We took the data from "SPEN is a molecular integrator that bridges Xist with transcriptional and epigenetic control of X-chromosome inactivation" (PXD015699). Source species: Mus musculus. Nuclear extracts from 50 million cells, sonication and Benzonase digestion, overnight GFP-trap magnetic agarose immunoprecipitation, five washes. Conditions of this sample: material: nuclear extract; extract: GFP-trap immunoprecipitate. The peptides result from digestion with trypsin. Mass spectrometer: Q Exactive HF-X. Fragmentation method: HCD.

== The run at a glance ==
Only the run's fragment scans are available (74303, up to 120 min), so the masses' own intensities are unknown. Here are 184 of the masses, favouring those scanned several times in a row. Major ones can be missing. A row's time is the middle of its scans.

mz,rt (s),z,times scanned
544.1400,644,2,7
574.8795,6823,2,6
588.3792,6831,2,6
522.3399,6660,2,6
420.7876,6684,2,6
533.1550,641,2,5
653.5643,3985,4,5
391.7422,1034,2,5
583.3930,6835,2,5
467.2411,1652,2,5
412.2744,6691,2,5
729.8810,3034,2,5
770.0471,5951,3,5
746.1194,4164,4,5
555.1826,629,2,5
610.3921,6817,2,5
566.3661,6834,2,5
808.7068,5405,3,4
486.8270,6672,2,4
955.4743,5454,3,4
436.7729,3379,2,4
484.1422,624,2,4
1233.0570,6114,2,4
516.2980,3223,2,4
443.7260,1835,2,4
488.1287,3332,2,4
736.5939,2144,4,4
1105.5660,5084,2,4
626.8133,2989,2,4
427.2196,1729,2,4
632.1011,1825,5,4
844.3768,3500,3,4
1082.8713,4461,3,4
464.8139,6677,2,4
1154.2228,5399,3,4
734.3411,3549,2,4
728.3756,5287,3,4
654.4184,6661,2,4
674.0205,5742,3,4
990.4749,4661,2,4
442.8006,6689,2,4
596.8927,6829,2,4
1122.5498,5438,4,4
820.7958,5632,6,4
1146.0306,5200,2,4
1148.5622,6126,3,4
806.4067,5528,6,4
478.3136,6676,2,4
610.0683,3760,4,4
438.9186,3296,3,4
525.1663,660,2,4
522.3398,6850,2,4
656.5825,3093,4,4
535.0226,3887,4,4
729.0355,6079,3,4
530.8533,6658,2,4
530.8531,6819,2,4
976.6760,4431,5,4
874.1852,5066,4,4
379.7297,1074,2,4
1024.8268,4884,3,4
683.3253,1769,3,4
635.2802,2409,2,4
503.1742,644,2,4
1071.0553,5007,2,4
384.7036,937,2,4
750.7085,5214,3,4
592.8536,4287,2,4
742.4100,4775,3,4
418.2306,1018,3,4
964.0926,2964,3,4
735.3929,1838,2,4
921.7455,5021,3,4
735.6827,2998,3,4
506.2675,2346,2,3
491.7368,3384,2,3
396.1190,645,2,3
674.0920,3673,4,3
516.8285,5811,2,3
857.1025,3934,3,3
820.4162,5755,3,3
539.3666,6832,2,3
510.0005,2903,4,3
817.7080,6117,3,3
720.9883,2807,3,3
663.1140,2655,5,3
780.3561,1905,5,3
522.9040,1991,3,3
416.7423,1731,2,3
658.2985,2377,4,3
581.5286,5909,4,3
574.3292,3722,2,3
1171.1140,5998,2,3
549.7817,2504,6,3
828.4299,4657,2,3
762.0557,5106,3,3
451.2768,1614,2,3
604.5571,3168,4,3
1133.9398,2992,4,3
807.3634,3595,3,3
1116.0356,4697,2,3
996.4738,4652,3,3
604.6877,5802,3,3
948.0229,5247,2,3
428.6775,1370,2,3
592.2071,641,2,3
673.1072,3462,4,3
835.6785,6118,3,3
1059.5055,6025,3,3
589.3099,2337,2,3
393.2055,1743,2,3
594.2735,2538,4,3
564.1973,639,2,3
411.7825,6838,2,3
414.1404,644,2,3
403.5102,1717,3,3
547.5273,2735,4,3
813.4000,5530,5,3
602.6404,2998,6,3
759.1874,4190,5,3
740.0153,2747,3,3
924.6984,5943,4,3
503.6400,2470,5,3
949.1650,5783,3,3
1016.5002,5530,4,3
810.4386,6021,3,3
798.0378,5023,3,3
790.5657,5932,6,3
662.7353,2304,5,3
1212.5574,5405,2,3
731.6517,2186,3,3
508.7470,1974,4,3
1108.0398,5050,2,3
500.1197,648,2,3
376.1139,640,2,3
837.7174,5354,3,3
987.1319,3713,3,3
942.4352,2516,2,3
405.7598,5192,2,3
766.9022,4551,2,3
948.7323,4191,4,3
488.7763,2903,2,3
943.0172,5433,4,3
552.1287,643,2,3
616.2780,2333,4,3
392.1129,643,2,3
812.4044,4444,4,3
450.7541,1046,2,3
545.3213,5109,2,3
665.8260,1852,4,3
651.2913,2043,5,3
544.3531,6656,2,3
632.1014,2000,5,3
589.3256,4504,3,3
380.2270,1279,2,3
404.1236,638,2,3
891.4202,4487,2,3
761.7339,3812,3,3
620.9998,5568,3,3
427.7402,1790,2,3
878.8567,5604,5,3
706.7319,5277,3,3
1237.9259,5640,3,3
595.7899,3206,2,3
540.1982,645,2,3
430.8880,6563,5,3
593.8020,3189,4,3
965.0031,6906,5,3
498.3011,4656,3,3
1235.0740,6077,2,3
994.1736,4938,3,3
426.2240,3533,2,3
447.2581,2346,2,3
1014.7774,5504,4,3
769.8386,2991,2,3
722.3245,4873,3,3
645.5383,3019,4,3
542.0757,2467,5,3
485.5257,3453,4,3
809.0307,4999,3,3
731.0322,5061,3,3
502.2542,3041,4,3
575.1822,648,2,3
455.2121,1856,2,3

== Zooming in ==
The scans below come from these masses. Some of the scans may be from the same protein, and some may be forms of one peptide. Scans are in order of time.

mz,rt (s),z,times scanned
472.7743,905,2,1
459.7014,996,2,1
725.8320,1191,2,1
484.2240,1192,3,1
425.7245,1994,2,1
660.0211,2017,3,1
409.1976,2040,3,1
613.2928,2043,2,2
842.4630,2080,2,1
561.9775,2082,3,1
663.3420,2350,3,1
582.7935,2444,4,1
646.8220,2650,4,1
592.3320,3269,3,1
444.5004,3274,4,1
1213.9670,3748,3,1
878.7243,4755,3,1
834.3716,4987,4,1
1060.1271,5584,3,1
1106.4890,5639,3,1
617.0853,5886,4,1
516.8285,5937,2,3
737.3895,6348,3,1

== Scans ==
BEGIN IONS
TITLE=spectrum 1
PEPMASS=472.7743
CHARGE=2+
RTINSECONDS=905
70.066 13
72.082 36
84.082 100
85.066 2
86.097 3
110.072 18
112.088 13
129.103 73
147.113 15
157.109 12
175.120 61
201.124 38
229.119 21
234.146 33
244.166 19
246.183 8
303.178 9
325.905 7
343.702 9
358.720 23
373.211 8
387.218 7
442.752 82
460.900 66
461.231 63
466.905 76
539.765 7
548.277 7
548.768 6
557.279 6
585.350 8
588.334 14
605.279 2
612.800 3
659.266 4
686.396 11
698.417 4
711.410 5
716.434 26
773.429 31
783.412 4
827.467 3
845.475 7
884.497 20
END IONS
Peak labels:
ion	m/z
y1	147.113
y2	234.146
y5	588.334
y6	716.434
y6 2+	358.720
y7	845.475
b2	229.119
b6	711.410
y1-H2O	129.103
y6-H2O	698.417
y7-H2O	827.467
a2	201.124
immonium P	70.066
immonium V	72.082
immonium K-NH3	84.082
Peptide: VEKKPESK
Estimated probability: 99%
From: YLP motif-containing protein 1 (Ylpm1, D3YWX2)

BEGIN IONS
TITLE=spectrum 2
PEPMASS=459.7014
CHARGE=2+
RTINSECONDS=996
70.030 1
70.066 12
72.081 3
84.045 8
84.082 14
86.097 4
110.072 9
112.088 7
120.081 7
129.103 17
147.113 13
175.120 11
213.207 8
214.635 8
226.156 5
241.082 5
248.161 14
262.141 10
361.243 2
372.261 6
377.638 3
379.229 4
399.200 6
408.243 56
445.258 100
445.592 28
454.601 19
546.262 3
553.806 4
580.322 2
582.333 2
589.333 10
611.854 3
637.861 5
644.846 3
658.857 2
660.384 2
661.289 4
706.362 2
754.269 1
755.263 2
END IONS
Peak labels:
ion	m/z
y1	147.113
y2	262.141
y3	399.200
y5	661.289
y1-H2O	129.103
b2-NH3	241.082
b6-NH3	755.263
immonium E-H2O	84.045
immonium K-NH3	84.082
immonium H	110.072
immonium F	120.081
Peptide: QEDFHDK
Estimated probability: 90%
From: YLP motif-containing protein 1 (Ylpm1, D3YWX2)

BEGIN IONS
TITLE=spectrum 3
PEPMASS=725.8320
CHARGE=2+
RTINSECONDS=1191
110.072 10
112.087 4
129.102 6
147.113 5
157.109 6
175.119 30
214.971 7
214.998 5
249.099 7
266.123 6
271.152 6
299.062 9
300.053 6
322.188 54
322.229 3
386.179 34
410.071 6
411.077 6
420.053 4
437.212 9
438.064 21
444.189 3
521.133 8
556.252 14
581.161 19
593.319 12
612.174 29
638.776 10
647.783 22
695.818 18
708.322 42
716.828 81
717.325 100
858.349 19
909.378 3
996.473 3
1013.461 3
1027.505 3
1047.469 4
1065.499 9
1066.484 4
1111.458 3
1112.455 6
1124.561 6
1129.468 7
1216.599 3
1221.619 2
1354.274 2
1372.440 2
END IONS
Peak labels:
ion	m/z
y1	175.119
y2	322.188
y3	437.212
y4	593.319
y8	1065.499
b2	271.152
b3	386.179
b7	858.349
b9	1129.468
b10 2+	638.776
y1-H2O	157.109
y8-H2O	1047.469
b9-H2O	1111.458
b9-NH3	1112.455
precursor-H2O 2+	716.828
precursor-NH3 2+	717.325
immonium H	110.072
immonium R-NH3	112.087
Peptide: NRDHGYDRDFR
Estimated probability: 95%
From: YLP motif-containing protein 1 (Ylpm1, D3YWX2)

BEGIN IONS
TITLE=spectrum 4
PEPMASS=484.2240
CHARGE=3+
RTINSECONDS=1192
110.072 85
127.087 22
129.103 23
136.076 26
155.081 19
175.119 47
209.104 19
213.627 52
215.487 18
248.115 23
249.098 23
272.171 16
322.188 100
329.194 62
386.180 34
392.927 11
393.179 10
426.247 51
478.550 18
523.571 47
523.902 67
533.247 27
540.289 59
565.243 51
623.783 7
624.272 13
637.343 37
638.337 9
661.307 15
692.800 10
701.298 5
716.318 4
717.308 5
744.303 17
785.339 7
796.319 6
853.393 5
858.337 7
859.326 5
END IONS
The same neutral mass as scan 3, in a different charge state and at about the same time. Shared peaks include scan 3's b3, y1 and y2.
Peak labels:
ion	m/z
y1	175.119
y2	322.188
y8 2+	533.247
b3	386.180
b9 2+	565.243
y6-H2O	853.393
precursor-NH3 3+	478.550
immonium H	110.072
immonium Y	136.076
Peptide: NRDHGYDRDFR
Estimated probability: 90%
From: YLP motif-containing protein 1 (Ylpm1, D3YWX2)

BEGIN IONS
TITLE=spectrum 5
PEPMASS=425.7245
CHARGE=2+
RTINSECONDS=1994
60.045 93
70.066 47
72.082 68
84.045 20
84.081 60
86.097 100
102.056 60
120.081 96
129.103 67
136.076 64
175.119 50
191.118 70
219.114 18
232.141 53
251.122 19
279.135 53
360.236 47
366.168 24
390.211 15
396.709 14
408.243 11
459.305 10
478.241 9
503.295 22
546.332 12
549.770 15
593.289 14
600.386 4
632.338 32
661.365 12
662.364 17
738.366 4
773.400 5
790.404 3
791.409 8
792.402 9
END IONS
Peak labels:
ion	m/z
y1	175.119
y3	390.211
y4	503.295
y5	632.338
b2	219.114
a2	191.118
immonium S	60.045
immonium E-H2O	84.045
immonium L/I	86.097
immonium E	102.056
immonium F	120.081
Peptide: AFELSQR
Estimated probability: 95%
From: Probable helicase senataxin (Setx, A2AKX3)

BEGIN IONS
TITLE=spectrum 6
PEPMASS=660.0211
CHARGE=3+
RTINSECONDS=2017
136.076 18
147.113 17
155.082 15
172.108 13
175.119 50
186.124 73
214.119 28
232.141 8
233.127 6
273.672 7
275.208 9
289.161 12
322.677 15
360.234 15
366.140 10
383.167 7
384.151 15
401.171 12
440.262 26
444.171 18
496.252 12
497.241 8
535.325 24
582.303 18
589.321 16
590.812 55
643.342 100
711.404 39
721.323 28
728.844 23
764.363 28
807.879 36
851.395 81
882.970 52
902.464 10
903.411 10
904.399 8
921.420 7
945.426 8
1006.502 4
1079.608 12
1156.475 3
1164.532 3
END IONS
Peak labels:
ion	m/z
y1	175.119
y5 2+	322.677
y10 2+	590.812
y12 2+	711.404
y15 2+	882.970
b2	214.119
b4	444.171
b16 2+	902.464
y10-NH3 2+	582.303
a2	186.124
Peptide: NVDDILKPPGRESRPER
Estimated probability: 90%
From: YLP motif-containing protein 1 (Ylpm1, D3YWX2)

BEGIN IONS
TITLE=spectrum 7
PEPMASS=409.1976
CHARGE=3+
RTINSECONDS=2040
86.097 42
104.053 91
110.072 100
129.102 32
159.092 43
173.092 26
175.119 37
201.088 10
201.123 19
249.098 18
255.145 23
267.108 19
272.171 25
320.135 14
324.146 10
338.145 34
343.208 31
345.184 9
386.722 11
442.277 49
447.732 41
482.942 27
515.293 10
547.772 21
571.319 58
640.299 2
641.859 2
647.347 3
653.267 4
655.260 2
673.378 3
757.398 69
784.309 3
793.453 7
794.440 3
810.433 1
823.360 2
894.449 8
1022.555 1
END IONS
Peak labels:
ion	m/z
y1	175.119
y2	272.171
y3	343.208
y4	442.277
y5	571.319
y6	757.398
y7	894.449
y7 2+	447.732
y9 2+	547.772
b5	655.260
b6	784.309
y2-NH3	255.145
internal AE-CO	173.092
internal AE	201.088
internal EH-H2O	249.098
internal EH	267.108
internal AEH-H2O	320.135
internal HW	324.146
internal AEH	338.145
immonium M	104.053
immonium H	110.072
immonium W	159.092
Peptide: MAEHWEVAPR
Estimated probability: 99%
From: YLP motif-containing protein 1 (Ylpm1, D3YWX2)

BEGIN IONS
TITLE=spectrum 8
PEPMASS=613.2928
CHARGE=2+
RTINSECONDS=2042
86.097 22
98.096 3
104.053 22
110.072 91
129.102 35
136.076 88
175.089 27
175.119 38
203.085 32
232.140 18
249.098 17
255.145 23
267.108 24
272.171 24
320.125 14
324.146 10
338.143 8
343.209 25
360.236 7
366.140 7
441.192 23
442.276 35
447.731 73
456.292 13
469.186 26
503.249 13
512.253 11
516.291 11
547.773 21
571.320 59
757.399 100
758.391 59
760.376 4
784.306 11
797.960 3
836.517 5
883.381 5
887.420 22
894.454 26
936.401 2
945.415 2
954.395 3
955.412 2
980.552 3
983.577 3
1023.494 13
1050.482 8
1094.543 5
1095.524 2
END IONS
Same neutral mass as scan 7, at another charge and at about the same time. Shared peaks include that scan's y2, y3, y4, y5, y6, y7, y7 2+ and y9 2+.
Peak labels:
ion	m/z
y1	175.119
y2	272.171
y3	343.209
y4	442.276
y5	571.320
y6	757.399
y7	894.454
y7 2+	447.731
y8	1023.494
y8 2+	512.253
y9	1094.543
y9 2+	547.773
b2	203.085
b4	469.186
b6	784.306
b7	883.381
y2-NH3	255.145
y8-H2O 2+	503.249
b8-H2O	936.401
a2	175.089
a4	441.192
internal EH-H2O	249.098
internal EH	267.108
internal HW	324.146
internal AEH	338.143
immonium M	104.053
immonium H	110.072
Peptide: MAEHWEVAPR
Estimated probability: 99%
From: YLP motif-containing protein 1 (Ylpm1, D3YWX2)

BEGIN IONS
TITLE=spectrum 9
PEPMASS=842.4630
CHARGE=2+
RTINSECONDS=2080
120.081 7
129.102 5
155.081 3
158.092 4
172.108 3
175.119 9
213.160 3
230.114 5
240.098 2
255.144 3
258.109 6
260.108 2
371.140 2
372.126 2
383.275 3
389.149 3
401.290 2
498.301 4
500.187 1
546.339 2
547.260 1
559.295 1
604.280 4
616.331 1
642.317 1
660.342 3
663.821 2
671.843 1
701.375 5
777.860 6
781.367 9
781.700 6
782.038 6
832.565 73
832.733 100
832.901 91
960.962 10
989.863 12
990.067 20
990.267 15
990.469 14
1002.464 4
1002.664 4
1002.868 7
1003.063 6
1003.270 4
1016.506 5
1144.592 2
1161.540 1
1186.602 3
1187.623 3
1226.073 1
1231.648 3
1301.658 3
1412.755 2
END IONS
Peak labels:
ion	m/z
y1	175.119
y7	701.375
y11	1186.602
y12	1301.658
b3	383.275
b4	498.301
b10	1187.623
b13	1412.755
y1-NH3	158.092
y2-NH3	255.144
y12-H2O 2+	642.317
immonium F	120.081
Peptide: LIRDKEVEFGGPAPR
Estimated probability: 90%
From: YLP motif-containing protein 1 (Ylpm1, D3YWX2)

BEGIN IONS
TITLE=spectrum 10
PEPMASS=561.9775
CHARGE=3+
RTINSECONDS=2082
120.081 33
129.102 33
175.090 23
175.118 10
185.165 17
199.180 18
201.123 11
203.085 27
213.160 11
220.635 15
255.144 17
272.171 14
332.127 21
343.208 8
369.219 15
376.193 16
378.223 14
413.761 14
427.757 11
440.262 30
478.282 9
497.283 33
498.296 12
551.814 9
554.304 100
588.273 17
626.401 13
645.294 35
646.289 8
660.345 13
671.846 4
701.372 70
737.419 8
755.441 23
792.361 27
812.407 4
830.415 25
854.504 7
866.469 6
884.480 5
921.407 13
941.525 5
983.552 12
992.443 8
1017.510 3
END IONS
Peak labels:
ion	m/z
y1	175.118
y2	272.171
y3	343.208
y4	440.262
y4 2+	220.635
y5	497.283
y6	554.304
y7	701.372
y8	830.415
b5	626.401
b6	755.441
b6 2+	378.223
b7	854.504
b7 2+	427.757
b8	983.552
y2-NH3	255.144
y8-H2O	812.407
b6-H2O 2+	369.219
a2	199.180
immonium F	120.081
Peptide: LIRDKEVEFGGPAPR
Estimated probability: 99%
From: YLP motif-containing protein 1 (Ylpm1, D3YWX2)
Likely interfering peptide: MAEFGPDSGGR, charge 2, m/z 562.25; its peaks: b2 203.085, b3 332.127, y4 376.193, y6 588.273, y7 645.294, y8 792.361, y9 921.407, y10 992.443

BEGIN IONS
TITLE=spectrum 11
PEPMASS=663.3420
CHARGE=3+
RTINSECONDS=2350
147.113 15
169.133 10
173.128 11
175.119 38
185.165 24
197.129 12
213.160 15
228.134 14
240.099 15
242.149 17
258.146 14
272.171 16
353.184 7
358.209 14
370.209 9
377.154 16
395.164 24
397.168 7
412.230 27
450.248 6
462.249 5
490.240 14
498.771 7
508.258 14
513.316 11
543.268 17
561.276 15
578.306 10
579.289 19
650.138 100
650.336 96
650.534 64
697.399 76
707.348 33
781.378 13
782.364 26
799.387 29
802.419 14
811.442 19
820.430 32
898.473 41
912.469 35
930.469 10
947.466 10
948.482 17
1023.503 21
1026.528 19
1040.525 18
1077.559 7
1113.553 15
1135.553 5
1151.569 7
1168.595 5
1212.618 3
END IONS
Peak labels:
ion	m/z
y1	147.113
y3	412.230
y4	543.268
y6	799.387
y7	912.469
y8	1040.525
y9	1168.595
b3	395.164
b4	508.258
b5	579.289
b6	707.348
b7	820.430
b8	948.482
y2-NH3	258.146
y6-NH3	782.364
y8-NH3	1023.503
y9-NH3	1151.569
b2-H2O	240.099
b3-H2O	377.154
b4-H2O	490.240
b5-H2O	561.276
b7-H2O	802.419
b8-H2O	930.469
b11-H2O 2+	650.336
internal QL	242.149
internal QLQ	370.209
internal QMH	397.168
internal QHLA	450.248
Peptide: EQHLAQLQQLQQMHQK
Estimated probability: 99%
From: YLP motif-containing protein 1 (Ylpm1, D3YWX2)
Likely interfering peptide: LSVQSNPSPQLR, charge 2, m/z 663.36; its peaks: y1 175.119, y4 513.316, y6 697.399, y7 811.442, y8 898.473, y9 1026.528

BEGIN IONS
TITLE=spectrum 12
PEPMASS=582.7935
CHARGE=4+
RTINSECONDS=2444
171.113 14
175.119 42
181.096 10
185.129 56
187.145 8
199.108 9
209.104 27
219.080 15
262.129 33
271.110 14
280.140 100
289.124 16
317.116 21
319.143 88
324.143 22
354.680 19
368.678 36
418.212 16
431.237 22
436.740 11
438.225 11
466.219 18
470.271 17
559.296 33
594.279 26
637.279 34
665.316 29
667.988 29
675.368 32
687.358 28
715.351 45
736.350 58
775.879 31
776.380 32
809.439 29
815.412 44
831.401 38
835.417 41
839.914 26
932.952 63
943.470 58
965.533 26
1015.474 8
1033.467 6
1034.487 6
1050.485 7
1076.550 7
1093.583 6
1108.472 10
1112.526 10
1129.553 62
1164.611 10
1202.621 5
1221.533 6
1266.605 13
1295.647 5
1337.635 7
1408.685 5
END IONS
Peak labels:
ion	m/z
y1	175.119
y3	431.237
y4	559.296
y5	687.358
y6	815.412
y7	943.470
y8	1129.553
y9	1266.605
y10	1337.635
y11	1408.685
y13 2+	775.879
y14 2+	839.914
y15 2+	932.952
y16 3+	667.988
y18 3+	715.351
b2	185.129
y8-NH3	1112.526
y14-NH3 2+	831.401
internal AH	209.104
internal AAH	280.140
internal AAHW	466.219
y13 2+ M+1	776.380
Peptide: AIAAHWQAAAAHWQQQQQQR
Estimated probability: 99%
From: YLP motif-containing protein 1 (Ylpm1, D3YWX2)

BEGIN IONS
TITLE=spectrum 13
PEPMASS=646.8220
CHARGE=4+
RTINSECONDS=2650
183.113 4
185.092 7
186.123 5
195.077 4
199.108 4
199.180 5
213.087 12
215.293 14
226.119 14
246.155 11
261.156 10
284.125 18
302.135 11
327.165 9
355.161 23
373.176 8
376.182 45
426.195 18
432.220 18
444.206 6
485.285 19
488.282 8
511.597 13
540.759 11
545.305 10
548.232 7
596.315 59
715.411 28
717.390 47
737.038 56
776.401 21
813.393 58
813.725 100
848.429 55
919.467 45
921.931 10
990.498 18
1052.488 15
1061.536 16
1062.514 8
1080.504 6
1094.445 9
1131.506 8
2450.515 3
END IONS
Peak labels:
ion	m/z
y4	376.182
y6	548.232
y14 3+	511.597
b6	596.315
b10	1052.488
b14 2+	776.401
b20 3+	737.038
b23 3+	813.393
y3-NH3	302.135
b9-H2O	919.467
b23 3+ M+1	813.725
Peptide: GLGRPDFGHDRVPFRSELGDGGDK
Estimated probability: 90%
From: YLP motif-containing protein 1 (Ylpm1, D3YWX2)

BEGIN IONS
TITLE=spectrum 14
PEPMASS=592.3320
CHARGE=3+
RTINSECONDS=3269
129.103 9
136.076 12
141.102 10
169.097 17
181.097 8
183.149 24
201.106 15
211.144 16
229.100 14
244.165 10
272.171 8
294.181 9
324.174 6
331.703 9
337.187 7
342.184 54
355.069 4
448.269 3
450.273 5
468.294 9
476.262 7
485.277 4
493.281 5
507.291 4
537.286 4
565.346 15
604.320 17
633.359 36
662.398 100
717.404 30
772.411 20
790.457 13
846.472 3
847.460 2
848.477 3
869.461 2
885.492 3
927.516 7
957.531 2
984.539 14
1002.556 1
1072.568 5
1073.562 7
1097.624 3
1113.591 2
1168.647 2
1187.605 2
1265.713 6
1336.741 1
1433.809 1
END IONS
Peak labels:
ion	m/z
y2	272.171
y4	468.294
y5	565.346
y6	662.398
y6 2+	331.703
y7	790.457
y8	927.516
y9	984.539
y10	1097.624
y12	1265.713
y12 2+	633.359
y13	1336.741
y14	1433.809
y14 2+	717.404
b2	229.100
b3	342.184
b9	848.477
b11	1113.591
b3-H2O	324.174
a2	201.106
internal PA-CO	141.102
internal PA	169.097
internal PL-CO	183.149
internal PL	211.144
internal PPV	294.181
internal PAPA	337.187
internal PAPAL	450.273
internal PALGH	476.262
internal PAPALG	507.291
internal PALGHQ	604.320
Peptide: MPLPAPALGHQPPPVPR
Estimated probability: 99%
From: YLP motif-containing protein 1 (Ylpm1, D3YWX2)

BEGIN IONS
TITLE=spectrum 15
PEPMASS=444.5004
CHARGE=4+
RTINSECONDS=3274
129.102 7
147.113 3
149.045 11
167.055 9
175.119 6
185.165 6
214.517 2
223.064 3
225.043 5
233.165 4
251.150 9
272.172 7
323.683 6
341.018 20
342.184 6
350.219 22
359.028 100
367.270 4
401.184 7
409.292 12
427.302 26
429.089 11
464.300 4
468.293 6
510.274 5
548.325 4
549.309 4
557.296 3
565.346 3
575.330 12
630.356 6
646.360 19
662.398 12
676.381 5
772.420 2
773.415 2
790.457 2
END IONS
The same neutral mass as scan 14, in a different charge state and at about the same time. Shared peaks include that scan's b3, y2, y4, y5, y6 and y7.
Peak labels:
ion	m/z
y1	175.119
y2	272.172
y4	468.293
y5	565.346
y6	662.398
y7	790.457
y10 2+	549.309
b3	342.184
b5	510.274
b11 2+	557.296
y5-NH3	548.325
Peptide: MPLPAPALGHQPPPVPR
Estimated probability: 99%
From: YLP motif-containing protein 1 (Ylpm1, D3YWX2)

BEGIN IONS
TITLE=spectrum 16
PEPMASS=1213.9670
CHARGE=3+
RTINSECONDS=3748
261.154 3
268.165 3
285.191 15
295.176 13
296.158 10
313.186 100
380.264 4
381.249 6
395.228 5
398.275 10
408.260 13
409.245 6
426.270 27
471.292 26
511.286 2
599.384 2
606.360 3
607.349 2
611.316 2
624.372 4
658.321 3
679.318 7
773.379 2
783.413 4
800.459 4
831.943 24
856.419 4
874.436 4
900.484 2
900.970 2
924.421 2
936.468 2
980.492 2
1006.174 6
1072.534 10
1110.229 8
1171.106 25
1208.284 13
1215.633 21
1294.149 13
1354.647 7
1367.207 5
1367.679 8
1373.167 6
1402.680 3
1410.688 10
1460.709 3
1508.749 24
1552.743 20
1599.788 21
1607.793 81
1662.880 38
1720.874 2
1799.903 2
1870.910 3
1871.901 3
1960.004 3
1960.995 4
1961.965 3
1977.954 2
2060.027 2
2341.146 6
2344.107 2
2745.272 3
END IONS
Peak labels:
ion	m/z
y2	261.154
y4	471.292
y5	599.384
y7	800.459
y14 2+	783.413
y15	1662.880
y15 2+	831.943
y16 2+	900.484
y18	2060.027
y21 2+	1171.106
y25 2+	1367.207
y26 2+	1410.688
y28 2+	1508.749
y30 2+	1607.793
y32 2+	1720.874
b3	313.186
b4	426.270
b6	624.372
b3-H2O	295.176
b3-NH3	296.158
b4-H2O	408.260
b4-NH3	409.245
b6-H2O	606.360
b6-NH3	607.349
b19-H2O	1960.004
b19-NH3	1960.995
b19-H2O 2+	980.492
a3	285.191
a4	398.275
precursor-NH3 3+	1208.284
internal PTPV	395.228
internal PPSPYH	679.318
Peptide: QALLPTPVSFGSTPPSPYHPPPQSEQVNSKPLNK
Estimated probability: 90%
From: YLP motif-containing protein 1 (Ylpm1, D3YWX2)

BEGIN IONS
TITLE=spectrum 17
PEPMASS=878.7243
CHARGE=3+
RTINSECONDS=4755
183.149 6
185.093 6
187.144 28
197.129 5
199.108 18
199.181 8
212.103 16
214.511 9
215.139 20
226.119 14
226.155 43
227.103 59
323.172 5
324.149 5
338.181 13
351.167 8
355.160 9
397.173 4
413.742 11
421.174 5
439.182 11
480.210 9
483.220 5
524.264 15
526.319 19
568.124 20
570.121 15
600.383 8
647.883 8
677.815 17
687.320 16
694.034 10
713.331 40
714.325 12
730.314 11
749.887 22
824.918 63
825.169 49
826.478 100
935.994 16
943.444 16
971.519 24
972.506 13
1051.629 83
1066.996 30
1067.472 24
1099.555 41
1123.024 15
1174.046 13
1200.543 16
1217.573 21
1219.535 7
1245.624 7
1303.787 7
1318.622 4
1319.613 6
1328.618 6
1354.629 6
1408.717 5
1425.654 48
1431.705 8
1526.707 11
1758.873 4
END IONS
Peak labels:
ion	m/z
y2	338.181
y3	524.264
y4	687.320
y6	943.444
y8	1200.543
y10	1425.654
y10 2+	713.331
y11	1526.707
b4	351.167
b5	480.210
a3	226.119
a4	323.172
Peptide: [Gln->pyro-Glu]-QAAPEPDPSTMTPQEQQQYWYR
Estimated probability: 90%
From: YLP motif-containing protein 1 (Ylpm1, D3YWX2)

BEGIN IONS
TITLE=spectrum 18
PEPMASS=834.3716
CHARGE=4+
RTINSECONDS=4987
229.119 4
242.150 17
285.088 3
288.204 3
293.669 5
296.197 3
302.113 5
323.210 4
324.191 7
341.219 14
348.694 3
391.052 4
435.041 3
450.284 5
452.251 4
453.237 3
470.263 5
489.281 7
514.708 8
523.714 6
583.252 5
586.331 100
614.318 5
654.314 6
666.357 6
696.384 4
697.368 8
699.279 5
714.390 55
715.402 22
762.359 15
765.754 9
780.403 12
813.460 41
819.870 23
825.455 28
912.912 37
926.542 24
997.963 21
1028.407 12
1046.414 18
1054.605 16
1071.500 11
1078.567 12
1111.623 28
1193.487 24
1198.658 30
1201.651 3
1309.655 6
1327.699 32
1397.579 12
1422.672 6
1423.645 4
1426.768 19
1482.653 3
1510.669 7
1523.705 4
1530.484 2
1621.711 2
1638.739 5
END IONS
Peak labels:
ion	m/z
y3	450.284
y5	666.357
y6	780.403
y9	1078.567
y12	1422.672
y13	1523.705
y13 2+	762.359
y14	1638.739
y14 2+	819.870
y15 2+	912.912
y17 2+	997.963
y18 2+	1071.500
b8	1046.414
b8 2+	523.714
b9	1193.487
b11	1397.579
b12	1510.669
y14-NH3	1621.711
b8-H2O	1028.407
b8-H2O 2+	514.708
Peptide: QERWDEDSFFGLWDTNDDQGLNSEFKR
Estimated probability: 90%
From: YLP motif-containing protein 1 (Ylpm1, D3YWX2)

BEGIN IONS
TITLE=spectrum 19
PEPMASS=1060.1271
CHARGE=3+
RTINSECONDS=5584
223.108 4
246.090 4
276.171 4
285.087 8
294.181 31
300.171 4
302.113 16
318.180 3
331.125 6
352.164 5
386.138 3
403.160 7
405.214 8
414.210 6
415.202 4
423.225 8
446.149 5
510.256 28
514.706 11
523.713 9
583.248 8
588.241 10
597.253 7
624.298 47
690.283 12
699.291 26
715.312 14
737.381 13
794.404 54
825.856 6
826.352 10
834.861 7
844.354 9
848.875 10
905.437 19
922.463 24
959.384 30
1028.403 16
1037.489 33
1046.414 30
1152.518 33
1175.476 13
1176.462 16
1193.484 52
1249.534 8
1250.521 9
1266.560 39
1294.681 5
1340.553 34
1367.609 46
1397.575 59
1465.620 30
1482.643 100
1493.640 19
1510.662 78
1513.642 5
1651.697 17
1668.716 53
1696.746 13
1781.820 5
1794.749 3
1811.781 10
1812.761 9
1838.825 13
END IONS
Compared with scan 18, the neutral mass is about 156.10 Da lighter. The peaks in common include that scan's b8, b8 2+, b9, b11 and b12. Shifted by that mass: scan 18's y3 to 294.181 (y2 here), y5 to 510.256 (y4 here), y6 to 624.298 (y5 here), y9 to 922.463 (y8 here), y12 to 1266.560 (y11 here).
Peak labels:
ion	m/z
y2	294.181
y3	423.225
y4	510.256
y5	624.298
y6	737.381
y7	794.404
y8	922.463
y9	1037.489
y10	1152.518
y11	1266.560
y12	1367.609
y13	1482.643
y14	1668.716
y14 2+	834.861
y16	1838.825
b3	414.210
b5	715.312
b6	844.354
b7	959.384
b8	1046.414
b8 2+	523.713
b9	1193.484
b9 2+	597.253
b10	1340.553
b11	1397.575
b11 2+	699.291
b12	1510.662
b13	1696.746
b13 2+	848.875
b14	1811.781
y2-H2O	276.171
y3-H2O	405.214
y8-NH3	905.437
y11-NH3	1249.534
y13-NH3	1465.620
y14-NH3	1651.697
y14-H2O 2+	825.856
b6-H2O	826.352
b8-H2O	1028.403
b8-H2O 2+	514.706
b9-H2O	1175.476
b9-NH3	1176.462
b9-H2O 2+	588.241
b11-H2O 2+	690.283
b12-NH3	1493.640
b14-NH3	1794.749
internal LW	300.171
internal WD	302.113
internal FGL	318.180
internal DTN	331.125
internal FFG	352.164
internal WDT	403.160
internal DTND	446.149
Peptide: QERWDEDSFFGLWDTNDDQGLNSEFK
Estimated probability: 99%
From: YLP motif-containing protein 1 (Ylpm1, D3YWX2)

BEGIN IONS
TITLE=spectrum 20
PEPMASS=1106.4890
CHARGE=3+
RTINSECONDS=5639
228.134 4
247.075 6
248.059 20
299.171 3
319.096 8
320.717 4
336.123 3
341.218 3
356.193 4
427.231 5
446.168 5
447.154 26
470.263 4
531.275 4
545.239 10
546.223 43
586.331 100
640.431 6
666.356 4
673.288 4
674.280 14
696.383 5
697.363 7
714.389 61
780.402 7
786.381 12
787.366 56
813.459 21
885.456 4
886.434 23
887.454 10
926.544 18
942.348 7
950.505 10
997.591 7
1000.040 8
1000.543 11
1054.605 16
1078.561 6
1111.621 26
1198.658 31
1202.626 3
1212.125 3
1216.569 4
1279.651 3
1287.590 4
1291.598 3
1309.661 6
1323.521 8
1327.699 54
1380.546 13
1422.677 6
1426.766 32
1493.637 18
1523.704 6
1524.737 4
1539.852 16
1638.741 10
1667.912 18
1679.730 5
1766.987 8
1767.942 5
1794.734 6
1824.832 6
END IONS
Compared with scan 18, this peptide measures about 17.01 Da lighter. Recurring here: scan 18's y5, y6, y9, y12, y13 and y14. Shifted by that mass: that scan's b11 to 1380.546, b12 to 1493.637.
Peak labels:
ion	m/z
y5	666.356
y6	780.402
y8	950.505
y9	1078.561
y12	1422.677
y13	1523.704
y14	1638.741
y15	1824.832
b7	942.348
b10	1323.521
b11	1380.546
b12	1493.637
b13	1679.730
b14	1794.734
y9-NH3 2+	531.275
y11-NH3	1291.598
Peptide: [Gln->pyro-Glu]-QERWDEDSFFGLWDTNDDQGLNSEFKR
Estimated probability: 90%
From: YLP motif-containing protein 1 (Ylpm1, D3YWX2)

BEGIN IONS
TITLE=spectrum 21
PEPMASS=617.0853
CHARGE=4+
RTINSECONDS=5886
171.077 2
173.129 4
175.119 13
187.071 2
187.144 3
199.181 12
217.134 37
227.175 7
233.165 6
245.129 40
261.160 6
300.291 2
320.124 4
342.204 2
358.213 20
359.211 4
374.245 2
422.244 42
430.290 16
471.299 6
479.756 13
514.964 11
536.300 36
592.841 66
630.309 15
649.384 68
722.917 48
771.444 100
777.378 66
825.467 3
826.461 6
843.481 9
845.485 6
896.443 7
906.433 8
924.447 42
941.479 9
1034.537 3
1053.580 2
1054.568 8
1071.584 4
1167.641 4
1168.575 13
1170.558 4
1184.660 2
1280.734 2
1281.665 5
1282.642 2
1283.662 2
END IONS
Peak labels:
ion	m/z
y1	175.119
y3	430.290
y7	843.481
y7 2+	422.244
y8 2+	479.756
y9	1071.584
y9 2+	536.300
y10 2+	592.841
y11 2+	649.384
y12 2+	722.917
y13 2+	771.444
b6	630.309
b7	777.378
b8	924.447
b10	1168.575
y7-H2O	825.467
y7-NH3	826.461
y8-NH3	941.479
y9-H2O	1053.580
y9-NH3	1054.568
y10-NH3	1167.641
y11-NH3	1280.734
b8-H2O	906.433
internal DA	187.071
internal II-CO	199.181
internal FP-CO	217.134
internal II	227.175
internal FI-CO	233.165
internal FP	245.129
internal FI	261.160
internal DGF	320.124
internal ILD	342.204
internal PFI	358.213
internal FII	374.245
internal PFII	471.299
Peptide: KTLDDGFFPFIILDAINDRVR
Estimated probability: 99%
From: YLP motif-containing protein 1 (Ylpm1, D3YWX2)

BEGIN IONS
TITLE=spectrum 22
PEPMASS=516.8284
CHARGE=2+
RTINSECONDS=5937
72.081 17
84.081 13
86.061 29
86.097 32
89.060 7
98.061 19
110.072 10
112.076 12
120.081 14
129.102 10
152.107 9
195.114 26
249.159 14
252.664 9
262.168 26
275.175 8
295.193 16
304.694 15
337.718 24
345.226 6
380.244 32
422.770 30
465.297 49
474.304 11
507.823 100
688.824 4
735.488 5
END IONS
Peak labels: no ion series assigned
Peptide: unassigned

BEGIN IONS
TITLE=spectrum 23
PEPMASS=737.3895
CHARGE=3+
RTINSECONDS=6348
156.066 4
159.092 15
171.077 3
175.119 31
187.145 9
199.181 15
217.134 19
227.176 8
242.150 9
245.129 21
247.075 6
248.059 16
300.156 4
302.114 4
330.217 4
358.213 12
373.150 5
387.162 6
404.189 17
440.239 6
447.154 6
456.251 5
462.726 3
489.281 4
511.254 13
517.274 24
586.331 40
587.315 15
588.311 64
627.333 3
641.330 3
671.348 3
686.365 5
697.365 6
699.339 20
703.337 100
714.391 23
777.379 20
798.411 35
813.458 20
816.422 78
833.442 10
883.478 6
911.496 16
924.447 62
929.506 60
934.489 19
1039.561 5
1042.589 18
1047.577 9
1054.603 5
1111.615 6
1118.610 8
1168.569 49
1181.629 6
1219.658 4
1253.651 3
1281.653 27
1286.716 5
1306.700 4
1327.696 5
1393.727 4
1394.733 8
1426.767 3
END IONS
Relative to scan 21, the neutral mass is about 255.17 Da lighter. Recurring here: scan 21's b7, b8, b10 and y1. Shifted by that mass: scan 21's y7 to 588.311 (y5 here), y9 to 816.422 (y7 here).
Peak labels:
ion	m/z
y1	175.119
y3	404.189
y4	517.274
y5	588.311
y6	703.337
y7	816.422
y8	929.506
y9	1042.589
y11	1286.716
b7	777.379
b8	924.447
b8 2+	462.726
b9 2+	511.254
b10	1168.569
b11	1281.653
b11 2+	641.330
b12	1394.733
y3-NH3	387.162
y7-H2O	798.411
y8-H2O	911.496
y8-H2O 2+	456.251
y10-H2O 2+	586.331
a11	1253.651
internal II-CO	199.181
internal FP-CO	217.134
internal II	227.176
internal FP	245.129
internal LDA	300.156
internal PFI	358.213
Peptide: KTLDDGFFPFIILDAINDR
Estimated probability: 99%
From: YLP motif-containing protein 1 (Ylpm1, D3YWX2)

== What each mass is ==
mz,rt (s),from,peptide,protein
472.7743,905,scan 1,VEKKPESK,Ylpm1
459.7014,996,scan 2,QEDFHDK,Ylpm1
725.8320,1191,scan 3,NRDHGYDRDFR,Ylpm1
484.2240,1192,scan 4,NRDHGYDRDFR,Ylpm1
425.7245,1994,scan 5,AFELSQR,Setx
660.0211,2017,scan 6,NVDDILKPPGRESRPER,Ylpm1
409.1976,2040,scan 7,MAEHWEVAPR,Ylpm1
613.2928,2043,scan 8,MAEHWEVAPR,Ylpm1
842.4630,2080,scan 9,LIRDKEVEFGGPAPR,Ylpm1
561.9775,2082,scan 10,LIRDKEVEFGGPAPR,Ylpm1
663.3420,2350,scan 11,EQHLAQLQQLQQMHQK,Ylpm1
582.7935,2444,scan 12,AIAAHWQAAAAHWQQQQQQR,Ylpm1
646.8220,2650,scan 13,GLGRPDFGHDRVPFRSELGDGGDK,Ylpm1
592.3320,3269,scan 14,MPLPAPALGHQPPPVPR,Ylpm1
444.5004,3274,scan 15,MPLPAPALGHQPPPVPR,Ylpm1
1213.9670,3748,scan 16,QALLPTPVSFGSTPPSPYHPPPQSEQVNSKPLNK,Ylpm1
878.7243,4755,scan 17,[Gln->pyro-Glu]-QAAPEPDPSTMTPQEQQQYWYR,Ylpm1
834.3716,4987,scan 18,QERWDEDSFFGLWDTNDDQGLNSEFKR,Ylpm1
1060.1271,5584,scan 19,QERWDEDSFFGLWDTNDDQGLNSEFK,Ylpm1
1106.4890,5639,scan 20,[Gln->pyro-Glu]-QERWDEDSFFGLWDTNDDQGLNSEFKR,Ylpm1
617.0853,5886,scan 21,KTLDDGFFPFIILDAINDRVR,Ylpm1
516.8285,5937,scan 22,unknown,-
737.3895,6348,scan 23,KTLDDGFFPFIILDAINDR,Ylpm1

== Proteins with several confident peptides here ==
- Scans 1, 2, 3, 4, 6, 7, 8, 9, 10, 11, 12, 13, 14, 15, 16, 17, 18, 19, 20, 21 and 23: 16 peptides of YLP motif-containing protein 1 (Ylpm1, D3YWX2). These scans cover residues 56-71, 276-297, 389-408, 675-708, 1050-1056, 1151-1174, 1351-1361, 1566-1592, 1786-1827, 1846-1860, 1912-1932 and 1976-1985 of its 2139 residues.